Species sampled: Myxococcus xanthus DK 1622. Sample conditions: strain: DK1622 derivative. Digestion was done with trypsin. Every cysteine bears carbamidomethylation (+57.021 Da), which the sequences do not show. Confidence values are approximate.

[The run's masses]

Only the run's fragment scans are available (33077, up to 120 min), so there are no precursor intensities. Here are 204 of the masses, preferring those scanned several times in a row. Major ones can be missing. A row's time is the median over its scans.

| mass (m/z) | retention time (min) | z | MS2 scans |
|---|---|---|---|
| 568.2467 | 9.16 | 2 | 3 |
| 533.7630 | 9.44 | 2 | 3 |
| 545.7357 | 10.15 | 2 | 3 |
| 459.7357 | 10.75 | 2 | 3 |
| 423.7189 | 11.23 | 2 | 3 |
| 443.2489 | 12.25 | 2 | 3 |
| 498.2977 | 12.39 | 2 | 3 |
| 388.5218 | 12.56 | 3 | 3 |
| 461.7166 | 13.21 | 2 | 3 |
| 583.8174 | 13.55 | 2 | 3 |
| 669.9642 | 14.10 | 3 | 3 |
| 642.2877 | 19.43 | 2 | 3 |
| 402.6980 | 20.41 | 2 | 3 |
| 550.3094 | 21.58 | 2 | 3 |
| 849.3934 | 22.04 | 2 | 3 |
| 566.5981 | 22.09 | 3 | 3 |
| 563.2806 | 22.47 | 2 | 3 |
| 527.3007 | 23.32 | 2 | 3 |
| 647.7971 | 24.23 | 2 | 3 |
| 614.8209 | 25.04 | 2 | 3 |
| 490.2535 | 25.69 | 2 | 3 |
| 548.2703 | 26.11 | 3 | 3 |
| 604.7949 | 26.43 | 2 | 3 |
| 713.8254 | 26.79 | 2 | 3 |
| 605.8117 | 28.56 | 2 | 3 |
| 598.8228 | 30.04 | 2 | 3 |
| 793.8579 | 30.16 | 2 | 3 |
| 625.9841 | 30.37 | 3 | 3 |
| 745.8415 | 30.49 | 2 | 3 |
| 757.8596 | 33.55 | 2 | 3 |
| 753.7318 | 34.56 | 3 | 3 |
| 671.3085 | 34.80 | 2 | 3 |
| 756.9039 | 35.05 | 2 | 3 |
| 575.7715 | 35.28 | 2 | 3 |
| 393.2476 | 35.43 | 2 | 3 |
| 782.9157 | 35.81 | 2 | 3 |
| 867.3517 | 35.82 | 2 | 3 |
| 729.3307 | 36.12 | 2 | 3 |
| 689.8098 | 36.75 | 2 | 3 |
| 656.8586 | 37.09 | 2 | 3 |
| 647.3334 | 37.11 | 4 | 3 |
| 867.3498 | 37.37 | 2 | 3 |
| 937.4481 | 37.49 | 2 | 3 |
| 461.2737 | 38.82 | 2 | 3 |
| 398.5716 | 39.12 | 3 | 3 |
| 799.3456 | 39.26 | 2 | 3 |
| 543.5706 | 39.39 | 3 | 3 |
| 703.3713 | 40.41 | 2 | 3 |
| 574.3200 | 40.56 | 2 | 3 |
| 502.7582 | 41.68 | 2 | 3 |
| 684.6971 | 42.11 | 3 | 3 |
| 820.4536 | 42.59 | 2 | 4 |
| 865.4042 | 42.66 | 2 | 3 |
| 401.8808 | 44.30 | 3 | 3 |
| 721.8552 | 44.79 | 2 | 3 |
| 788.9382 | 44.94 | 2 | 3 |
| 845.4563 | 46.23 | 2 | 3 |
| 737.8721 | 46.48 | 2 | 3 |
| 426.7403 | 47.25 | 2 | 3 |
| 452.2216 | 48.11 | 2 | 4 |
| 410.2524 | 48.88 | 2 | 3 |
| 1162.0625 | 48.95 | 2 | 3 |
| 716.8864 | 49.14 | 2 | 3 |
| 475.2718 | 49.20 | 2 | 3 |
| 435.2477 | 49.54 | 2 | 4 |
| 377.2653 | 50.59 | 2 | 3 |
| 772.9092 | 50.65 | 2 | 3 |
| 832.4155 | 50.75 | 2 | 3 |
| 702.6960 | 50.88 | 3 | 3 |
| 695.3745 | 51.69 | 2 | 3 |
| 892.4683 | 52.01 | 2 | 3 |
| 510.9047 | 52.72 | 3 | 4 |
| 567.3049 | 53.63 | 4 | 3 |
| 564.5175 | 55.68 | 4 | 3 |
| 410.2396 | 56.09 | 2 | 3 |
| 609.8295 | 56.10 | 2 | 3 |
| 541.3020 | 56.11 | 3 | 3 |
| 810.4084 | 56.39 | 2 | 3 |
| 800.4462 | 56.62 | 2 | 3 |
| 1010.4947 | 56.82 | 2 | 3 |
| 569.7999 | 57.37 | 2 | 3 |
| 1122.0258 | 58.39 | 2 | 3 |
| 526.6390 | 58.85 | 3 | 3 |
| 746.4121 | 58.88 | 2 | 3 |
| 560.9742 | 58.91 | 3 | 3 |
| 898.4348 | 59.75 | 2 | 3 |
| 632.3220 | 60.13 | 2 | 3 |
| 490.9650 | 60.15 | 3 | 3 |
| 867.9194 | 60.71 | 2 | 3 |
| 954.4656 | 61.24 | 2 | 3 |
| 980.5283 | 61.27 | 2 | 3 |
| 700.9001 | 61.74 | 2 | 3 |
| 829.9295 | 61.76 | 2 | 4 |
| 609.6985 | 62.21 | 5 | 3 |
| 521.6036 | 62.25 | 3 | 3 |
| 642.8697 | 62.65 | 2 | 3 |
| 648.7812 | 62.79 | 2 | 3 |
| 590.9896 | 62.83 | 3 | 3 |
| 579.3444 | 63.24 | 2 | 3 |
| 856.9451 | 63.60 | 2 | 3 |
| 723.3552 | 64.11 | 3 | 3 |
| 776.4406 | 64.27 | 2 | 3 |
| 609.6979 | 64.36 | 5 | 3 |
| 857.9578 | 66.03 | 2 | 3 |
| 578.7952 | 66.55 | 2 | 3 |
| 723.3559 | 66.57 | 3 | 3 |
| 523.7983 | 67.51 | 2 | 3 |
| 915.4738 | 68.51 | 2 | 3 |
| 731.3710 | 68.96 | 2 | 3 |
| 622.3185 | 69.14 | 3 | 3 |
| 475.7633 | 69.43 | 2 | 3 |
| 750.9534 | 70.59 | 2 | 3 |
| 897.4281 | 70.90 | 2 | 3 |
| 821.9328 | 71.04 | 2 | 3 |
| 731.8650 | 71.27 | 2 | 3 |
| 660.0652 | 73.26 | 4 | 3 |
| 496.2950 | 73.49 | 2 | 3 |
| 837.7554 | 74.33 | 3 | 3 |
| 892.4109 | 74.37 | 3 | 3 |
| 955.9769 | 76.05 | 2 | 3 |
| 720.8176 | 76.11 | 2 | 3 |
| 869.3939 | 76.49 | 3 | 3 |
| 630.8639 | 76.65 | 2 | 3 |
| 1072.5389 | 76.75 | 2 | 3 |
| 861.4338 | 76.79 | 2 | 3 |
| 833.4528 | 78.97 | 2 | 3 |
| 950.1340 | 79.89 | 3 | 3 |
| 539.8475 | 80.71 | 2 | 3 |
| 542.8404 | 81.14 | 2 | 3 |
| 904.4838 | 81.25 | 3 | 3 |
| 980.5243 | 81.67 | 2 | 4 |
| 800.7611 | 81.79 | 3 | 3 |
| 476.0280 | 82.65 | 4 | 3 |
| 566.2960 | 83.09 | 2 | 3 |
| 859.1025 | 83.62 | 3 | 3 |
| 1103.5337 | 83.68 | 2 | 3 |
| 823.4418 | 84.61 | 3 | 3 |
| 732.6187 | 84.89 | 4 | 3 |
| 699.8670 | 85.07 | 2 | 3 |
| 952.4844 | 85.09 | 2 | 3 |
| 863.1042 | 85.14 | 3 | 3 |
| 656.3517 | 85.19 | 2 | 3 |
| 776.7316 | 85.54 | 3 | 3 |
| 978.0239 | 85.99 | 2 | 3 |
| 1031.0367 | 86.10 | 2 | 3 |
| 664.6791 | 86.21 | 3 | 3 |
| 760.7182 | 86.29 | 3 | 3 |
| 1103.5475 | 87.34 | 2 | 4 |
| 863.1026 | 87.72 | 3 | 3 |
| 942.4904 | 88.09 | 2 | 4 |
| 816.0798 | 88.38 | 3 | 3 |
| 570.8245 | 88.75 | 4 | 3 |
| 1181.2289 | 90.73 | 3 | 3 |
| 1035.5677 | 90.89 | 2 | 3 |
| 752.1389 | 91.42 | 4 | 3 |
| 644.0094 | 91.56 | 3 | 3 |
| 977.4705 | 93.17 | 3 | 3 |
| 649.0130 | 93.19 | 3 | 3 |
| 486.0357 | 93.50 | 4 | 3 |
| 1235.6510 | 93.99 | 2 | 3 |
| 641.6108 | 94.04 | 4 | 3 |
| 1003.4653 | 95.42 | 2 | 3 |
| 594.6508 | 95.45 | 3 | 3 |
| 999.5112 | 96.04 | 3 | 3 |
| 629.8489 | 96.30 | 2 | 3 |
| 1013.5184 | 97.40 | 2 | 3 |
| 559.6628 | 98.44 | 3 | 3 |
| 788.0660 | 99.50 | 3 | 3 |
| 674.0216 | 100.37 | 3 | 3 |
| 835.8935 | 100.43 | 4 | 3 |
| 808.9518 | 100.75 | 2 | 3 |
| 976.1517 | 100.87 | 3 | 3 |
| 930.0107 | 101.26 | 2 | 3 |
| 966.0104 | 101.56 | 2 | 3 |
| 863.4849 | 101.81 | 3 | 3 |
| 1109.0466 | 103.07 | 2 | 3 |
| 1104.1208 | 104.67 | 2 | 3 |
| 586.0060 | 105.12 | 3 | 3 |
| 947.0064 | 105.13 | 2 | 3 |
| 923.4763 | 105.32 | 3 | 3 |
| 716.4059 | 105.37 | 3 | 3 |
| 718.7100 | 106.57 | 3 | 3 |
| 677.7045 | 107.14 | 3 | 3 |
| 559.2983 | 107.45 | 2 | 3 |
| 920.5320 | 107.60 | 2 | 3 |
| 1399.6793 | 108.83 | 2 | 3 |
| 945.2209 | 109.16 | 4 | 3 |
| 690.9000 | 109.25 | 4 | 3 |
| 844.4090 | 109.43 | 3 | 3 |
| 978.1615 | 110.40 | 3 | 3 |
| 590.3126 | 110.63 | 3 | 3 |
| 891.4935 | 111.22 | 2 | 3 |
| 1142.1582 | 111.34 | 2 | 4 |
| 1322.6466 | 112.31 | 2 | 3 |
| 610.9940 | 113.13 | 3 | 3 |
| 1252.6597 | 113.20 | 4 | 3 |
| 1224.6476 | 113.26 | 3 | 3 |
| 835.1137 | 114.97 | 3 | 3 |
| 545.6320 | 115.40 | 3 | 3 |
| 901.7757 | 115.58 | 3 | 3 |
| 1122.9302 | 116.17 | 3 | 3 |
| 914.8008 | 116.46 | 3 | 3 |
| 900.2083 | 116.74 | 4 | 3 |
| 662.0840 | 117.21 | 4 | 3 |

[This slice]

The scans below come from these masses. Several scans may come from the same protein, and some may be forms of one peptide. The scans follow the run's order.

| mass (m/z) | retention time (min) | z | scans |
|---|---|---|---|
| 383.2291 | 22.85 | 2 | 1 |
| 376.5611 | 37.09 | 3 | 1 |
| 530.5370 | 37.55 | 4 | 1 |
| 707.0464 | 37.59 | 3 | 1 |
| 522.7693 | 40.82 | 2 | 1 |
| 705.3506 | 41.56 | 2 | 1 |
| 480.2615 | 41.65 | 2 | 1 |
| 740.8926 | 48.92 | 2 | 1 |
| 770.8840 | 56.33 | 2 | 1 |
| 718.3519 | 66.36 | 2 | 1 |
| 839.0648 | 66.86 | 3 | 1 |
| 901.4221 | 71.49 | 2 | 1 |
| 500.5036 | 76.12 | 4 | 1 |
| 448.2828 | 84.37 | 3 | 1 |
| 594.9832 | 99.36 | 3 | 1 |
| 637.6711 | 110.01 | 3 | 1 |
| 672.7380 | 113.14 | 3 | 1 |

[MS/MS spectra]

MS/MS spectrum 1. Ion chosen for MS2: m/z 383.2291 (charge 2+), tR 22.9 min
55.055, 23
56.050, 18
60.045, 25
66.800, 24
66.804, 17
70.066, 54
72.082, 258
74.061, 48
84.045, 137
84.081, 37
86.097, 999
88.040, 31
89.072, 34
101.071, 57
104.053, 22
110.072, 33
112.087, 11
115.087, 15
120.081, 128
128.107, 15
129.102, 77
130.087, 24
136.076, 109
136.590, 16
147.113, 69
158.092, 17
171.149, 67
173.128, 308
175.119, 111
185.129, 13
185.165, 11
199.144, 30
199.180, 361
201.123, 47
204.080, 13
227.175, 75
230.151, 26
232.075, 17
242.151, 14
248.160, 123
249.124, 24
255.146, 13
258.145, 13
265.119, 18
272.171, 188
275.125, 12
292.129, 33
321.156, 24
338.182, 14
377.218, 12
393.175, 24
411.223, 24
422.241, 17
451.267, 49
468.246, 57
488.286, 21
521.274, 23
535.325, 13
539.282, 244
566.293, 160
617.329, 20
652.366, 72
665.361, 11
Marked peaks:
74.061	T immonium
84.081	K-NH3 immonium
86.097	L/I immonium
129.102	y1-H2O+
130.087	y1-NH3+
136.076	Y immonium
147.113	y1+
185.129	LA internal
199.180	a2+
227.175	b2+
230.151	y2-H2O+
242.151	LAG internal
248.160	y2+
265.119	YT internal
292.129	AGY internal
393.175	AGYT internal
411.223	y3+
468.246	y4+
521.274	y5-H2O+
539.282	y5+
652.366	y6+
Hits:
#1 LLAGYTK	99%
From: Lipoprotein (MXAN_6574, Q1CY27)

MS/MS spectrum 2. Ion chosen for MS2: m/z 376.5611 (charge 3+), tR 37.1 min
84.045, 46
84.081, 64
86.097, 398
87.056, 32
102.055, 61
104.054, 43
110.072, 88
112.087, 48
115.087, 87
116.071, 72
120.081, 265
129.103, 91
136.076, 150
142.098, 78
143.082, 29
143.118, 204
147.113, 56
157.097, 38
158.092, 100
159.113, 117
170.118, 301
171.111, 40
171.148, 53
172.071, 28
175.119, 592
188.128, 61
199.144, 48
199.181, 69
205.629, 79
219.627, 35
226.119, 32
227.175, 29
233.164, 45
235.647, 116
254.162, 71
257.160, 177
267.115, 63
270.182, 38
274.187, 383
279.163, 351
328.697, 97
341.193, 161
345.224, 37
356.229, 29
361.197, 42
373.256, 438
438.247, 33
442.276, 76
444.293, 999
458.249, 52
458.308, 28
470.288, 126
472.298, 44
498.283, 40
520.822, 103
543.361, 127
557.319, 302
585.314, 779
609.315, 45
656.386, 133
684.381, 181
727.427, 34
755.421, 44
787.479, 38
Marked peaks:
112.087	R-NH3 immonium
120.081	F immonium
157.097	a2+
158.092	y1-NH3+
171.148	VV-CO internal
175.119	y1+
199.144	VV internal
219.627	b4++
254.162	PR internal
257.160	y2-NH3+
270.182	VAV internal
274.187	y2+
341.193	b3+
356.229	y3-NH3+
373.256	y3+
438.247	b4+
444.293	y4+
472.298	y8++
498.283	PRPF internal
520.822	y9++
543.361	y5+
557.319	a5+
585.314	b5+
656.386	a6+
684.381	b6+
727.427	a7+
755.421	b7+
787.479	y7+
Hits:
#1 SPRPFVAVVR	99%
From: Peptidase M3 (MXAN_1420, Q1DCE6)

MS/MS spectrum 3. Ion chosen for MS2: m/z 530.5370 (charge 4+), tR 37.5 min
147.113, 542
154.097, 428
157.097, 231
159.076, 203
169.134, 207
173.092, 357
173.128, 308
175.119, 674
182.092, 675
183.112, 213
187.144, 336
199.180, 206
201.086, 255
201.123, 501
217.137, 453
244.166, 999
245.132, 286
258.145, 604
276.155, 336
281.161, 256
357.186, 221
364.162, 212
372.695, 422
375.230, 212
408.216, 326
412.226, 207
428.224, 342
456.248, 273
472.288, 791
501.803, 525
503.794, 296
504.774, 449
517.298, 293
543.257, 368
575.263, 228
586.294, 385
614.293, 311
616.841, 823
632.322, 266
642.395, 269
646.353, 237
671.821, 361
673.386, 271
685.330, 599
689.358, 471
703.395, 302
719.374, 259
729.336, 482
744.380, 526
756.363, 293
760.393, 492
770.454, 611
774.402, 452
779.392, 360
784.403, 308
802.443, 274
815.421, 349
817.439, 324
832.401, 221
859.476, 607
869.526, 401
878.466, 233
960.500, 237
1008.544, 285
Marked peaks:
175.119	y1+
357.186	b3+
364.162	PEH internal
428.224	b4+
472.288	y4+
503.794	y9++
586.294	b6+
616.841	y11++
642.395	y6+
673.386	y12++
756.363	b8-H2O+
770.454	y7+
815.421	b16-H2O++
869.526	y8+
Hits:
#1 RAEATGSTLPEHVQAVPTVR	99%
From: Hydrolase (MXAN_5486, Q1D144)

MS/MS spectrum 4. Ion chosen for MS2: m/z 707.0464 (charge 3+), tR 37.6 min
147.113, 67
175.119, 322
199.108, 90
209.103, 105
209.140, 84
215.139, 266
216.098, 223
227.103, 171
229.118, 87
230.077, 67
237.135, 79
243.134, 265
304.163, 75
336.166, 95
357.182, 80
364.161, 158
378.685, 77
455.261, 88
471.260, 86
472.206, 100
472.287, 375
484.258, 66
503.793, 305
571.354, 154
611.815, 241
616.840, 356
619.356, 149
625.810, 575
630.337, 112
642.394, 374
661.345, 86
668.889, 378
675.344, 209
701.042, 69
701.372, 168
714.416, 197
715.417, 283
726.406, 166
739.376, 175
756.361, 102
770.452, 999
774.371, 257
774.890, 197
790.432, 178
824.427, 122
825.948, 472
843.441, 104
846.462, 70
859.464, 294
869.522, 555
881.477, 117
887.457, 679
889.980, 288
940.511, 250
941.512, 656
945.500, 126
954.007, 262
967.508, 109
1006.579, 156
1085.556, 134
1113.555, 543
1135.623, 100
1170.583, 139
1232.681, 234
The same neutral mass as scan 3, in a different charge state and at about the same time. Shared peaks include that scan's y1+, y4+, y6+, y7+, y8+, y9++ and y11++.
Marked peaks:
175.119	y1+
199.108	PT internal
209.140	HV-CO internal
215.139	TL internal
227.103	PE internal
237.135	HV internal
364.161	PEH internal
378.685	b8-H2O++
455.261	y4-NH3+
472.287	y4+
503.793	y9++
571.354	y5+
616.840	y11++
625.810	b12++
642.394	y6+
675.344	b13++
701.042	precursor-H2O+++
701.372	precursor-NH3+++
739.376	b14++
756.361	b8-H2O+
770.452	y7+
774.371	b8+
774.890	b15++
824.427	b16++
846.462	y16++
859.464	a9+
869.522	y8+
887.457	b9+
1006.579	y9+
1085.556	a11+
1113.555	b11+
1135.623	y10+
1232.681	y11+
Hits:
#1 RAEATGSTLPEHVQAVPTVR	99%
From: Hydrolase (MXAN_5486, Q1D144)

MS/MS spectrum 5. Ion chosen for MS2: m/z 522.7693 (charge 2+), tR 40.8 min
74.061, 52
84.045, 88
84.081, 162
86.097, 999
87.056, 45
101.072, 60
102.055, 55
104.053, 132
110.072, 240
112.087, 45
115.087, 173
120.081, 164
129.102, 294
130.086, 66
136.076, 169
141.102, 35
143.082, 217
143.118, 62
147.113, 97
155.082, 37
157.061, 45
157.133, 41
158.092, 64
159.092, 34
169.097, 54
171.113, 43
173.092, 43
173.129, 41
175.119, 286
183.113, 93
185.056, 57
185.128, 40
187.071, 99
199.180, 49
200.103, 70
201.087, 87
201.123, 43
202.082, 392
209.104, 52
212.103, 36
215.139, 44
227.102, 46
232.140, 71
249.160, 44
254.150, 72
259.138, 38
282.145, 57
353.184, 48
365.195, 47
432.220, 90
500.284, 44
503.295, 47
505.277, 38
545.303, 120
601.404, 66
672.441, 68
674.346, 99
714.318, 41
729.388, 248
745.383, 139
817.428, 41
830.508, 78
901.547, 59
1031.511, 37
Marked peaks:
84.045	E-H2O immonium
86.097	L/I immonium
102.055	a1+
112.087	R-NH3 immonium
158.092	y1-NH3+
175.119	y1+
187.071	b2+
232.140	y2+
282.145	b3-H2O+
353.184	b4-H2O+
432.220	y4+
545.303	y5+
674.346	y6+
745.383	y7+
Hits:
#1 EGIAELAEGR	99%
From: Methyl-accepting chemotaxis protein DifA (difA, Q1CXR0)

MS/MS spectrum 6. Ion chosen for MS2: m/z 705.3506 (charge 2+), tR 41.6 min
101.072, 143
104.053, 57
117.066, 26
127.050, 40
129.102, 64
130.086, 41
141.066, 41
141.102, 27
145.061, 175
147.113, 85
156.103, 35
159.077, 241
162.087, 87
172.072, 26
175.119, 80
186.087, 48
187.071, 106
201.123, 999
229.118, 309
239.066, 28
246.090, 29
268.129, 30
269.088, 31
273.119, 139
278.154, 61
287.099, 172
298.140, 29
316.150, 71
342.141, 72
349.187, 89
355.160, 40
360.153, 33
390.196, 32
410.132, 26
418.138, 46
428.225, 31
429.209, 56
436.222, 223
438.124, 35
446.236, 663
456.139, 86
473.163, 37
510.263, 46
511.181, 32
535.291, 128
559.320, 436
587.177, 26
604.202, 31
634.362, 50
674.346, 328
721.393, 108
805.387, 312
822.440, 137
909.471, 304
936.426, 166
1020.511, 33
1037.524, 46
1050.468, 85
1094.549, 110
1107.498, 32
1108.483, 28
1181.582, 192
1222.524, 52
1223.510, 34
Marked peaks:
101.072	Q immonium
104.053	M immonium
117.066	SG-CO internal
127.050	SG-H2O internal
129.102	y1-H2O+
130.086	y1-NH3+
141.066	SA-H2O internal
145.061	SG internal
147.113	y1+
159.077	SA internal
186.087	GQ internal
201.123	a2+
229.118	b2+
273.119	SGQ internal
278.154	y2+
298.140	b3-H2O+
316.150	b3+
349.187	y3+
355.160	b4-H2O+
360.153	SGQS internal
436.222	y4+
446.236	y9-H2O++
510.263	y10-H2O++
535.291	y5+
634.362	y6+
721.393	y7+
822.440	y8+
909.471	y9+
1020.511	y10-NH3+
1037.524	y10+
1094.549	y11+
1181.582	y12+
Hits:
#1 DISGQSTSVVSAMK	99%
From: Methyl-accepting chemotaxis protein DifA (difA, Q1CXR0)

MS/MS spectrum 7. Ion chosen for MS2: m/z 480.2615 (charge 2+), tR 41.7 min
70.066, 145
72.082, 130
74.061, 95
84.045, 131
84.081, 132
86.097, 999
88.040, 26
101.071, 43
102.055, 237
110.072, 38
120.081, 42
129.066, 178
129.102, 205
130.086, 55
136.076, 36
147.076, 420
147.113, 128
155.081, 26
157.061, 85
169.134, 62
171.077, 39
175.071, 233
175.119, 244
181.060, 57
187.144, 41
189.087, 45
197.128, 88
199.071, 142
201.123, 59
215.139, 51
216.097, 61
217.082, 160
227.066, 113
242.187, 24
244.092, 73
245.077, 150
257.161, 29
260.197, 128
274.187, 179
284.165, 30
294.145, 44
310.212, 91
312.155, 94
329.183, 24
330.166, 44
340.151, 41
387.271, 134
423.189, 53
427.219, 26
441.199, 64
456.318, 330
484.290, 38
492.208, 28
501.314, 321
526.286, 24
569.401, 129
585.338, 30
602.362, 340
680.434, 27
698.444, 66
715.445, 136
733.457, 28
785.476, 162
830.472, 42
Marked peaks:
72.082	V immonium
74.061	T immonium
84.045	E-H2O immonium
86.097	L/I immonium
88.040	D immonium
102.055	a1+
175.119	y1+
187.144	LT-CO internal
197.128	LT-H2O internal
215.139	LT internal
216.097	TN internal
217.082	a2+
227.066	b2-H2O+
245.077	b2+
257.161	y2-NH3+
274.187	y2+
329.183	LTN internal
330.166	a3+
340.151	b3-H2O+
387.271	y3+
441.199	b4-H2O+
484.290	y4-NH3+
501.314	y4+
585.338	y5-NH3+
602.362	y5+
715.445	y6+
830.472	y7+
Hits:
#1 EDLTNIVR	99%
From: Methyl-accepting chemotaxis protein DifA (difA, Q1CXR0)
Looks chimeric with: SSSELPVLK/2 at m/z 480.28, with y1+ 147.113, b2+ 175.071, y2+ 260.197, y4+ 456.318, y5+ 569.401, y6+ 698.444, y7+ 785.476

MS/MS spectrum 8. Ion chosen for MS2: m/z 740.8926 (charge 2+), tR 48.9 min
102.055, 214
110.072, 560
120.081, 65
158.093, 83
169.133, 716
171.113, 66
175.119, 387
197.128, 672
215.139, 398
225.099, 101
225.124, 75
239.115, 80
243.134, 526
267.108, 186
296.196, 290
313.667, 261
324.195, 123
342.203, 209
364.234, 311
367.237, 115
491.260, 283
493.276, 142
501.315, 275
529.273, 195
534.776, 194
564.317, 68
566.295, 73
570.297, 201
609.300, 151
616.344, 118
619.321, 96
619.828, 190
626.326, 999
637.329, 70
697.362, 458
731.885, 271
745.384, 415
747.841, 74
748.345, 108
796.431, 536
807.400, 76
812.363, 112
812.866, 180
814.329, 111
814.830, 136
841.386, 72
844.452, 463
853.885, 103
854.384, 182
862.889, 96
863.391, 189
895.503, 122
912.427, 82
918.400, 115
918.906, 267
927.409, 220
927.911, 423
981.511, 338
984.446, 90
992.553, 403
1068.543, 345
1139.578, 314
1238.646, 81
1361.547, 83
Marked peaks:
102.055	a1+
110.072	H immonium
158.093	y1-NH3+
171.113	VA internal
175.119	y1+
215.139	a2+
225.099	SH internal
225.124	b2-H2O+
243.134	b2+
324.195	b3-H2O+
342.203	b3+
491.260	y9++
501.315	y5+
534.776	y10++
570.297	y11++
616.344	y6+
619.321	b6-H2O+
619.828	y12++
637.329	b6+
731.885	precursor-H2O++
745.384	y7+
844.452	y8+
981.511	y9+
1068.543	y10+
1139.578	y11+
1238.646	y12+
Hits:
#1 ELVASHVEDALAAR	99%
From: Peptidase M3 (MXAN_1420, Q1DCE6)
Looks chimeric with: LLHEAQDEGRDTEETEIPVVAPPQER/4 at m/z 740.37, with b3+ 364.234, b4+ 493.276, y4+ 529.273, b5+ 564.317, y5+ 626.326, y6+ 697.362, y7+ 796.431, b7+ 807.400, y8+ 895.503, y9+ 992.553

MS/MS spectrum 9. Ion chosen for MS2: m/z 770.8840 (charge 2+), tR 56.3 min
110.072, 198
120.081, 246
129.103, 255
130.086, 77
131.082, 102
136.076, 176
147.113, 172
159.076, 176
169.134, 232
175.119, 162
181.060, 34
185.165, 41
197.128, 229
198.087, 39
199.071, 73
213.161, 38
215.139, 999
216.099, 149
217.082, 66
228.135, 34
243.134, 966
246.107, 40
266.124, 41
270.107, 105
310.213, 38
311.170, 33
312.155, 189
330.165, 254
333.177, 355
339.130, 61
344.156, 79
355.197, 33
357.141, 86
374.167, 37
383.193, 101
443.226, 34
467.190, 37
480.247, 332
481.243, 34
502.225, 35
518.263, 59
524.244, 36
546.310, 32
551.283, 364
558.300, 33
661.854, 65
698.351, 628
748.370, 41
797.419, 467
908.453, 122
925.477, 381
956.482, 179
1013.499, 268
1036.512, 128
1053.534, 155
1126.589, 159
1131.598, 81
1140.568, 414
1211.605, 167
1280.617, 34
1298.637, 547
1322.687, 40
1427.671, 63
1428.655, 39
Marked peaks:
120.081	F immonium
129.103	y1-H2O+
130.086	y1-NH3+
131.082	SA-CO internal
147.113	y1+
159.076	SA internal
198.087	SQ-H2O internal
199.071	ES-H2O internal
215.139	a2+
216.099	SQ internal
217.082	ES internal
228.135	QV internal
243.134	b2+
246.107	SAS internal
312.155	b3-H2O+
330.165	b3+
333.177	y3+
344.156	SQQ internal
374.167	SASQ internal
383.193	b4-H2O+
443.226	SQQV internal
480.247	y4+
518.263	y9-H2O++
551.283	y5+
698.351	y6+
797.419	y7+
908.453	y8-NH3+
925.477	y8+
1036.512	y9-NH3+
1053.534	y9+
1140.568	y10+
1211.605	y11+
1280.617	y12-H2O+
1298.637	y12+
1427.671	y13+
Hits:
#1 IESASQQVFAFGEK	99%
From: Methyl-accepting chemotaxis protein DifA (difA, Q1CXR0)
Looks chimeric with: FAPVLGPSVDNPATR/2 at m/z 770.91, with y1+ 175.119, y5+ 558.300, y9+ 956.482, y10+ 1013.499, y11+ 1126.589

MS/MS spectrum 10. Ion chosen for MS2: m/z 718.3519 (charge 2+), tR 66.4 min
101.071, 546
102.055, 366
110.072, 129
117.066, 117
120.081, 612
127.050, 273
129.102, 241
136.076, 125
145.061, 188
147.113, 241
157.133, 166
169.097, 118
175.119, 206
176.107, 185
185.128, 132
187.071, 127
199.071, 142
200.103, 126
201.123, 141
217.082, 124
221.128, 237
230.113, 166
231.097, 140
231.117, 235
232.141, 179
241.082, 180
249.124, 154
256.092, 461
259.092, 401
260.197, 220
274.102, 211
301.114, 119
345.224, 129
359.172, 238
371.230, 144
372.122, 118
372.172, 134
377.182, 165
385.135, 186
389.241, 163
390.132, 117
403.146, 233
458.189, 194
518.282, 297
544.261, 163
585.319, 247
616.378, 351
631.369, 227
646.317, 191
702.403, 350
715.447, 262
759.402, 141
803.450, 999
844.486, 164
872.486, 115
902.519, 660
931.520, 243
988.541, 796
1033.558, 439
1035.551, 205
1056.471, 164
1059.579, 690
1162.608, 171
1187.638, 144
Marked peaks:
102.055	E immonium
117.066	a2+
127.050	b2-H2O+
129.102	y1-H2O+
145.061	b2+
147.113	y1+
256.092	b3-H2O+
260.197	y2+
274.102	b3+
371.230	y3-H2O+
372.122	EEM-H2O internal
385.135	b4-H2O+
389.241	y3+
390.132	EEM internal
403.146	b4+
518.282	y4+
631.369	y5+
702.403	y6+
803.450	y7+
902.519	y8+
1033.558	y9+
1162.608	y10+
Hits:
#1 GSEEMVTAIEEIK	99%
From: Methyl-accepting chemotaxis protein DifA (difA, Q1CXR0)

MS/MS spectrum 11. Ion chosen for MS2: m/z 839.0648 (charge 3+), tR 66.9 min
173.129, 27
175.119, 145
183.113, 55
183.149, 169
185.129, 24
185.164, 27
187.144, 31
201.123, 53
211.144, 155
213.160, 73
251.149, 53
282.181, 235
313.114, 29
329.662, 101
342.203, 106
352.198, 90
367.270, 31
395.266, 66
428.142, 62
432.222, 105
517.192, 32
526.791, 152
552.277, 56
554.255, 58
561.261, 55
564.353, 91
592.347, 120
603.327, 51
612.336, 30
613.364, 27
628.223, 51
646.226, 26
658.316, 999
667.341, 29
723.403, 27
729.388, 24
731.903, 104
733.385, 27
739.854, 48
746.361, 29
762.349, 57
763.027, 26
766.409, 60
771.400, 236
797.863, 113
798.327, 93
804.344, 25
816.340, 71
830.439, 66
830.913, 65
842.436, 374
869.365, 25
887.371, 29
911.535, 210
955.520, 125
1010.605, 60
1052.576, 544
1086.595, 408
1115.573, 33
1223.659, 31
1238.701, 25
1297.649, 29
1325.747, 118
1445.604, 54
Marked peaks:
175.119	y1+
183.149	PL-CO internal
185.129	LA internal
211.144	PL internal
282.181	PLA internal
313.114	b4-H2O+
329.662	y6++
395.266	PLAL internal
428.142	b5-H2O+
432.222	y4+
517.192	b6+
526.791	y10++
561.261	y5+
628.223	b7-H2O+
646.226	b7+
658.316	y6+
771.400	y7+
798.327	b9-H2O+
816.340	b9+
842.436	y8+
869.365	b10-H2O+
887.371	b10+
955.520	y9+
1052.576	y10+
1445.604	b16-H2O+
Hits:
#1 GGTDDAEGLATETSGTPLALPEAGER	90%
From: Peptidase M3 (MXAN_1420, Q1DCE6)

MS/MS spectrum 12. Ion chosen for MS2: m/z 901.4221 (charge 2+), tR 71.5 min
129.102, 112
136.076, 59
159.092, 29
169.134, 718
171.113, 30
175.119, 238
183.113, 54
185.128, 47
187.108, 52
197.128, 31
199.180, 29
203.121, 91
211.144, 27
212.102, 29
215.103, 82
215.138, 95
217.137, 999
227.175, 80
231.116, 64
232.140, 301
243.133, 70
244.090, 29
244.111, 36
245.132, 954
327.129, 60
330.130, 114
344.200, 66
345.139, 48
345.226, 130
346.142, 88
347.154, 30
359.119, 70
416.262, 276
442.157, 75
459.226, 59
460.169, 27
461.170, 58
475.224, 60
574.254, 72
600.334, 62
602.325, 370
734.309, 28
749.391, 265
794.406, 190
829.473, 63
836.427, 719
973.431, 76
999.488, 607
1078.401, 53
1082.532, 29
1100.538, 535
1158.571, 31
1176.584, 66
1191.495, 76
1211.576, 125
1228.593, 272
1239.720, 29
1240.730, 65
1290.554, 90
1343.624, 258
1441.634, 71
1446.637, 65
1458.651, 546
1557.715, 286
Marked peaks:
136.076	Y immonium
171.113	LG internal
175.119	y1+
185.128	AL internal
187.108	VD-CO internal
203.121	MV-CO internal
215.103	VD internal
217.137	a2+
231.116	MV internal
232.140	y2+
245.132	b2+
327.129	DQT-H2O internal
330.130	VDD internal
344.200	b3+
345.139	DQT internal
345.226	y3+
346.142	MVD internal
359.119	DDQ internal
416.262	y4+
459.226	b4+
460.169	DDQT internal
461.170	MVDD internal
574.254	b5+
602.325	y6+
749.391	y7+
836.427	y8+
999.488	y9+
1082.532	y10-H2O+
1100.538	y10+
1211.576	y11-NH3+
1228.593	y11+
1343.624	y12+
1441.634	y13-NH3+
1458.651	y13+
1557.715	y14+
Hits:
#1 LMVDDQTYSFGEALGR	99%
From: Peptidase M3 (MXAN_1420, Q1DCE6)

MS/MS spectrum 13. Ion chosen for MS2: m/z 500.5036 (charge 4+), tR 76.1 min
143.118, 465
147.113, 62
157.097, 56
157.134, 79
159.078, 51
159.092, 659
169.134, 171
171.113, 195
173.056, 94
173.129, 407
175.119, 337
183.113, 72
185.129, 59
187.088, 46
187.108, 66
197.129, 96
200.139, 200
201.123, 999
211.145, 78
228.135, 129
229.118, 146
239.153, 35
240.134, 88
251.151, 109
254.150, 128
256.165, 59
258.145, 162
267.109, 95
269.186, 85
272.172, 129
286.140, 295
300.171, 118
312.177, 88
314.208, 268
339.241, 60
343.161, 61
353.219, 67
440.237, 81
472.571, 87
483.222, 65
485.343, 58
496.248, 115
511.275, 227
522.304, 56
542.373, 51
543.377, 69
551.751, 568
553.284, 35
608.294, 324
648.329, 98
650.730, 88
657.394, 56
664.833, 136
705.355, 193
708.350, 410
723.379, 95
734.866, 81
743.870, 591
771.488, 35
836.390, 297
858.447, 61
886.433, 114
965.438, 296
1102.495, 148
Marked peaks:
143.118	GI-CO internal
157.134	LA-CO internal
159.078	AS internal
171.113	GI internal
173.056	DG internal
173.129	SL-CO internal
175.119	y1+
183.113	SL-H2O internal
185.129	LA internal
200.139	a3+
201.123	SL internal
228.135	b3+
229.118	ID internal
251.151	LH internal
267.109	HE internal
286.140	GID internal
312.177	y2+
314.208	SLL internal
343.161	b4+
440.237	y3+
472.571	y12+++
483.222	y8++
496.248	y13+++
511.275	y4+
551.751	y9++
608.294	y10++
648.329	y5+
664.833	y11++
705.355	y6+
708.350	y12++
734.866	y13-H2O++
743.870	y13++
836.390	y7+
886.433	y16++
965.438	y8+
1102.495	y9+
Hits:
#1 GGIDGLASLLHEMGHAQHR	99%
From: Peptidase M3 (MXAN_1420, Q1DCE6)

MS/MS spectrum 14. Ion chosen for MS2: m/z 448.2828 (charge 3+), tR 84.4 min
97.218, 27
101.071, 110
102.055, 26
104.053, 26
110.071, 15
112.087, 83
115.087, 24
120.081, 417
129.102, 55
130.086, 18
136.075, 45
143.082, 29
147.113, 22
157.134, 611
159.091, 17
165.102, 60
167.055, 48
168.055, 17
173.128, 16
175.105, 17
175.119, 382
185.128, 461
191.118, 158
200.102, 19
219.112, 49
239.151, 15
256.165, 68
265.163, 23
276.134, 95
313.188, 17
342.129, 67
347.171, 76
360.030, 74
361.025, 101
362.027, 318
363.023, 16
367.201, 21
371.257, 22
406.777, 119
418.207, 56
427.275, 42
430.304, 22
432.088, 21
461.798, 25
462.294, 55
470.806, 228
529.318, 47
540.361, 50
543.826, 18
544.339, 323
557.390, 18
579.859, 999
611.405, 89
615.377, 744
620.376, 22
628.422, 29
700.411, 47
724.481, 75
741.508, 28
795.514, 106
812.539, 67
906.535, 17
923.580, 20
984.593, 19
Marked peaks:
101.071	Q immonium
112.087	R-NH3 immonium
115.087	AA-CO internal
120.081	F immonium
143.082	AA internal
157.134	a2+
175.119	y1+
185.128	b2+
191.118	AF-CO internal
200.102	QA internal
219.112	AF internal
256.165	b3+
276.134	FQ internal
313.188	QAL internal
347.171	AFQ internal
371.257	y6++
406.777	y7++
418.207	AAFQ internal
427.275	y3-NH3+
462.294	y8-NH3++
470.806	y8++
540.361	y4-NH3+
544.339	y9++
557.390	y4+
579.859	y10++
615.377	y11++
628.422	y5+
724.481	y6-NH3+
741.508	y6+
795.514	y7-NH3+
812.539	y7+
923.580	y8-NH3+
Hits:
#1 LAAFQALALLRR	99%
From: Peptidase M3 (MXAN_1420, Q1DCE6)

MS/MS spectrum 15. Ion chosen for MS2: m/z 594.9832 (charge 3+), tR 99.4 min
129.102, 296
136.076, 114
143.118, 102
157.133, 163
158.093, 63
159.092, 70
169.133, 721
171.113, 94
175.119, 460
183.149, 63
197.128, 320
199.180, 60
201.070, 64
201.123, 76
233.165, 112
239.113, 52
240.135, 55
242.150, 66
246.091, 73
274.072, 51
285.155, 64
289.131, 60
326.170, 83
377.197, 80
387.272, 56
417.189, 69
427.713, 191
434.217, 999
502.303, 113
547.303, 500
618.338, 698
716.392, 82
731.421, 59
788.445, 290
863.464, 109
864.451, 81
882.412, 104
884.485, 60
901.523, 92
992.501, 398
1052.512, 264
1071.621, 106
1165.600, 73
Marked peaks:
143.118	GL-CO internal
158.093	y1-NH3+
171.113	GL internal
175.119	y1+
239.113	TH internal
242.150	GLA internal
289.131	y2-NH3+
377.197	y3+
417.189	y4-NH3+
434.217	y4+
547.303	y5+
618.338	y6+
731.421	y7+
788.445	y8+
882.412	b8+
884.485	y9-NH3+
901.523	y9+
1052.512	b10+
1071.621	y11+
1165.600	b11+
Hits:
#1 MDNLTHGLLGLAIGAMR	99%
From: Hydrolase (MXAN_5486, Q1D144)

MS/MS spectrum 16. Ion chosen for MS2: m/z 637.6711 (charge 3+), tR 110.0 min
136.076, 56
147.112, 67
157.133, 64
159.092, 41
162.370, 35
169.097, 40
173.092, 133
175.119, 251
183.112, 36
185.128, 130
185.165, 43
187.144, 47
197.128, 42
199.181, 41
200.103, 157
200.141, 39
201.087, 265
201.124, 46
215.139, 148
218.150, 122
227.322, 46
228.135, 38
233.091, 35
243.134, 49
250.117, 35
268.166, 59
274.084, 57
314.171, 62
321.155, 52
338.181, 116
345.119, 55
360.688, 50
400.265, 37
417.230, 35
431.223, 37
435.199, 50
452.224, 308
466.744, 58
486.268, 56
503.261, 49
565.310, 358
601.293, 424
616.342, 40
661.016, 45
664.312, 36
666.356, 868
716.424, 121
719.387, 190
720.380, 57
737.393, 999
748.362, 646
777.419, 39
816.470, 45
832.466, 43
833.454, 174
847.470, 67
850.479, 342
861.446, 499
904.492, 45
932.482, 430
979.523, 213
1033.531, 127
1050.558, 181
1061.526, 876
Marked peaks:
136.076	Y immonium
157.133	LA-CO internal
173.092	AT internal
175.119	y1+
185.128	LA internal
187.144	TL-CO internal
197.128	TL-H2O internal
200.141	LN-CO internal
201.087	AE internal
215.139	TL internal
228.135	LN internal
243.134	EL internal
314.171	LAE internal
321.155	y2-NH3+
338.181	y2+
360.688	y6-NH3++
417.230	y7-NH3++
431.223	b7++
435.199	y3-NH3+
452.224	y3+
466.744	b8++
486.268	b4+
565.310	y4+
601.293	b5+
666.356	y5+
719.387	y6-H2O+
737.393	y6+
748.362	b6+
832.466	y7-H2O+
833.454	y7-NH3+
850.479	y7+
861.446	b7+
904.492	a8+
932.482	b8+
979.523	y8+
1033.531	y9-NH3+
1050.558	y9+
1061.526	b9+
Hits:
#1 TRLDDFLAELATLNYR	99%
From: Peptidase M3 (MXAN_1420, Q1DCE6)

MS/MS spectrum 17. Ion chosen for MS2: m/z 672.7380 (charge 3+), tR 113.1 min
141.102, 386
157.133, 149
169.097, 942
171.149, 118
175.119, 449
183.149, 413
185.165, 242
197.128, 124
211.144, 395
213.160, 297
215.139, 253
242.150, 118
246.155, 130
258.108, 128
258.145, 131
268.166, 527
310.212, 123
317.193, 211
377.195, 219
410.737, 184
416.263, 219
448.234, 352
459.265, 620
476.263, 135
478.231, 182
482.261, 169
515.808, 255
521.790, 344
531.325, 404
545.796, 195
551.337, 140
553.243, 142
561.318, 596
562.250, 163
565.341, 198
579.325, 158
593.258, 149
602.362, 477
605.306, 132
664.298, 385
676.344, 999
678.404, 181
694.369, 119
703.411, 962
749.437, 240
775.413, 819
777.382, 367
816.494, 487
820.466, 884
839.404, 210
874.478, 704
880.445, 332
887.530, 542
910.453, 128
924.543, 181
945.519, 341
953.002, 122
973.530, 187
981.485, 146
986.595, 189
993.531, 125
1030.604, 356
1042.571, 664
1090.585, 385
Marked peaks:
175.119	y1+
242.150	VAA internal
246.155	y2+
258.145	b3+
310.212	PLV internal
317.193	y3+
377.195	b4-H2O+
410.737	b9++
448.234	b5-H2O+
459.265	b10++
515.808	b11++
531.325	y5+
561.318	b6-H2O+
565.341	b12++
579.325	b6+
602.362	y6+
703.411	y7+
749.437	b8+
816.494	y8+
820.466	b9+
887.530	y9+
986.595	y10+
1030.604	b11+
Hits:
#1 GLSHALVAAPLVALTATLAAR	99%
From: Hydrolase (MXAN_5486, Q1D144)
Looks chimeric with: VLLQDFTGVPAVVDLAAMR/3 at m/z 672.37, with b2+ 213.160, y6+ 676.344, y7+ 775.413, y8+ 874.478, y9+ 945.519, b9+ 973.530, y10+ 1042.571

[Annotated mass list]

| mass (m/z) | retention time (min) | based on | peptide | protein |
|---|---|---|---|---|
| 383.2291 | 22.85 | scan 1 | LLAGYTK | Lipoprotein (Q1CY27) |
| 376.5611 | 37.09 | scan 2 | SPRPFVAVVR | Peptidase M3 (Q1DCE6) |
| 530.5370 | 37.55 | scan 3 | RAEATGSTLPEHVQAVPTVR | Hydrolase (Q1D144) |
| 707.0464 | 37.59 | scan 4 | RAEATGSTLPEHVQAVPTVR | Hydrolase (Q1D144) |
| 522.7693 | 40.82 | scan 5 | EGIAELAEGR | difA |
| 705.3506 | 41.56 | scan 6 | DISGQSTSVVSAMK | difA |
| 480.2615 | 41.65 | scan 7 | EDLTNIVR | difA |
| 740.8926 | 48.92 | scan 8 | ELVASHVEDALAAR | Peptidase M3 (Q1DCE6) |
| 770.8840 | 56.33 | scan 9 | IESASQQVFAFGEK | difA |
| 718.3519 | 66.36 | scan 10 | GSEEMVTAIEEIK | difA |
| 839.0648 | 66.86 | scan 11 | GGTDDAEGLATETSGTPLALPEAGER | Peptidase M3 (Q1DCE6) |
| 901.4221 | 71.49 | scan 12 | LMVDDQTYSFGEALGR | Peptidase M3 (Q1DCE6) |
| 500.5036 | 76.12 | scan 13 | GGIDGLASLLHEMGHAQHR | Peptidase M3 (Q1DCE6) |
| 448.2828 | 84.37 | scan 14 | LAAFQALALLRR | Peptidase M3 (Q1DCE6) |
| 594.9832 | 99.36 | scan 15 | MDNLTHGLLGLAIGAMR | Hydrolase (Q1D144) |
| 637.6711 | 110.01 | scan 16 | TRLDDFLAELATLNYR | Peptidase M3 (Q1DCE6) |
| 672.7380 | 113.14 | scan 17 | GLSHALVAAPLVALTATLAAR | Hydrolase (Q1D144) |

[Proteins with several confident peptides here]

- Scans 2, 8, 11, 12, 13, 14 and 16: 7 peptides of Peptidase M3 (MXAN_1420, Q1DCE6). These scans cover residues 51-66, 120-133, 147-162, 317-326, 339-357, 411-422 and 515-540 of its 547 residues.
- Scans 3, 4, 15 and 17: 3 peptides of Hydrolase (MXAN_5486, Q1D144). These scans cover residues 1-17, 68-88 and 241-260 of its 336 residues.
- Scans 5, 6, 7, 9 and 10: 5 peptides of Methyl-accepting chemotaxis protein DifA (difA, Q1CXR0). These scans cover residues 210-223, 289-320 and 349-361 of its 413 residues.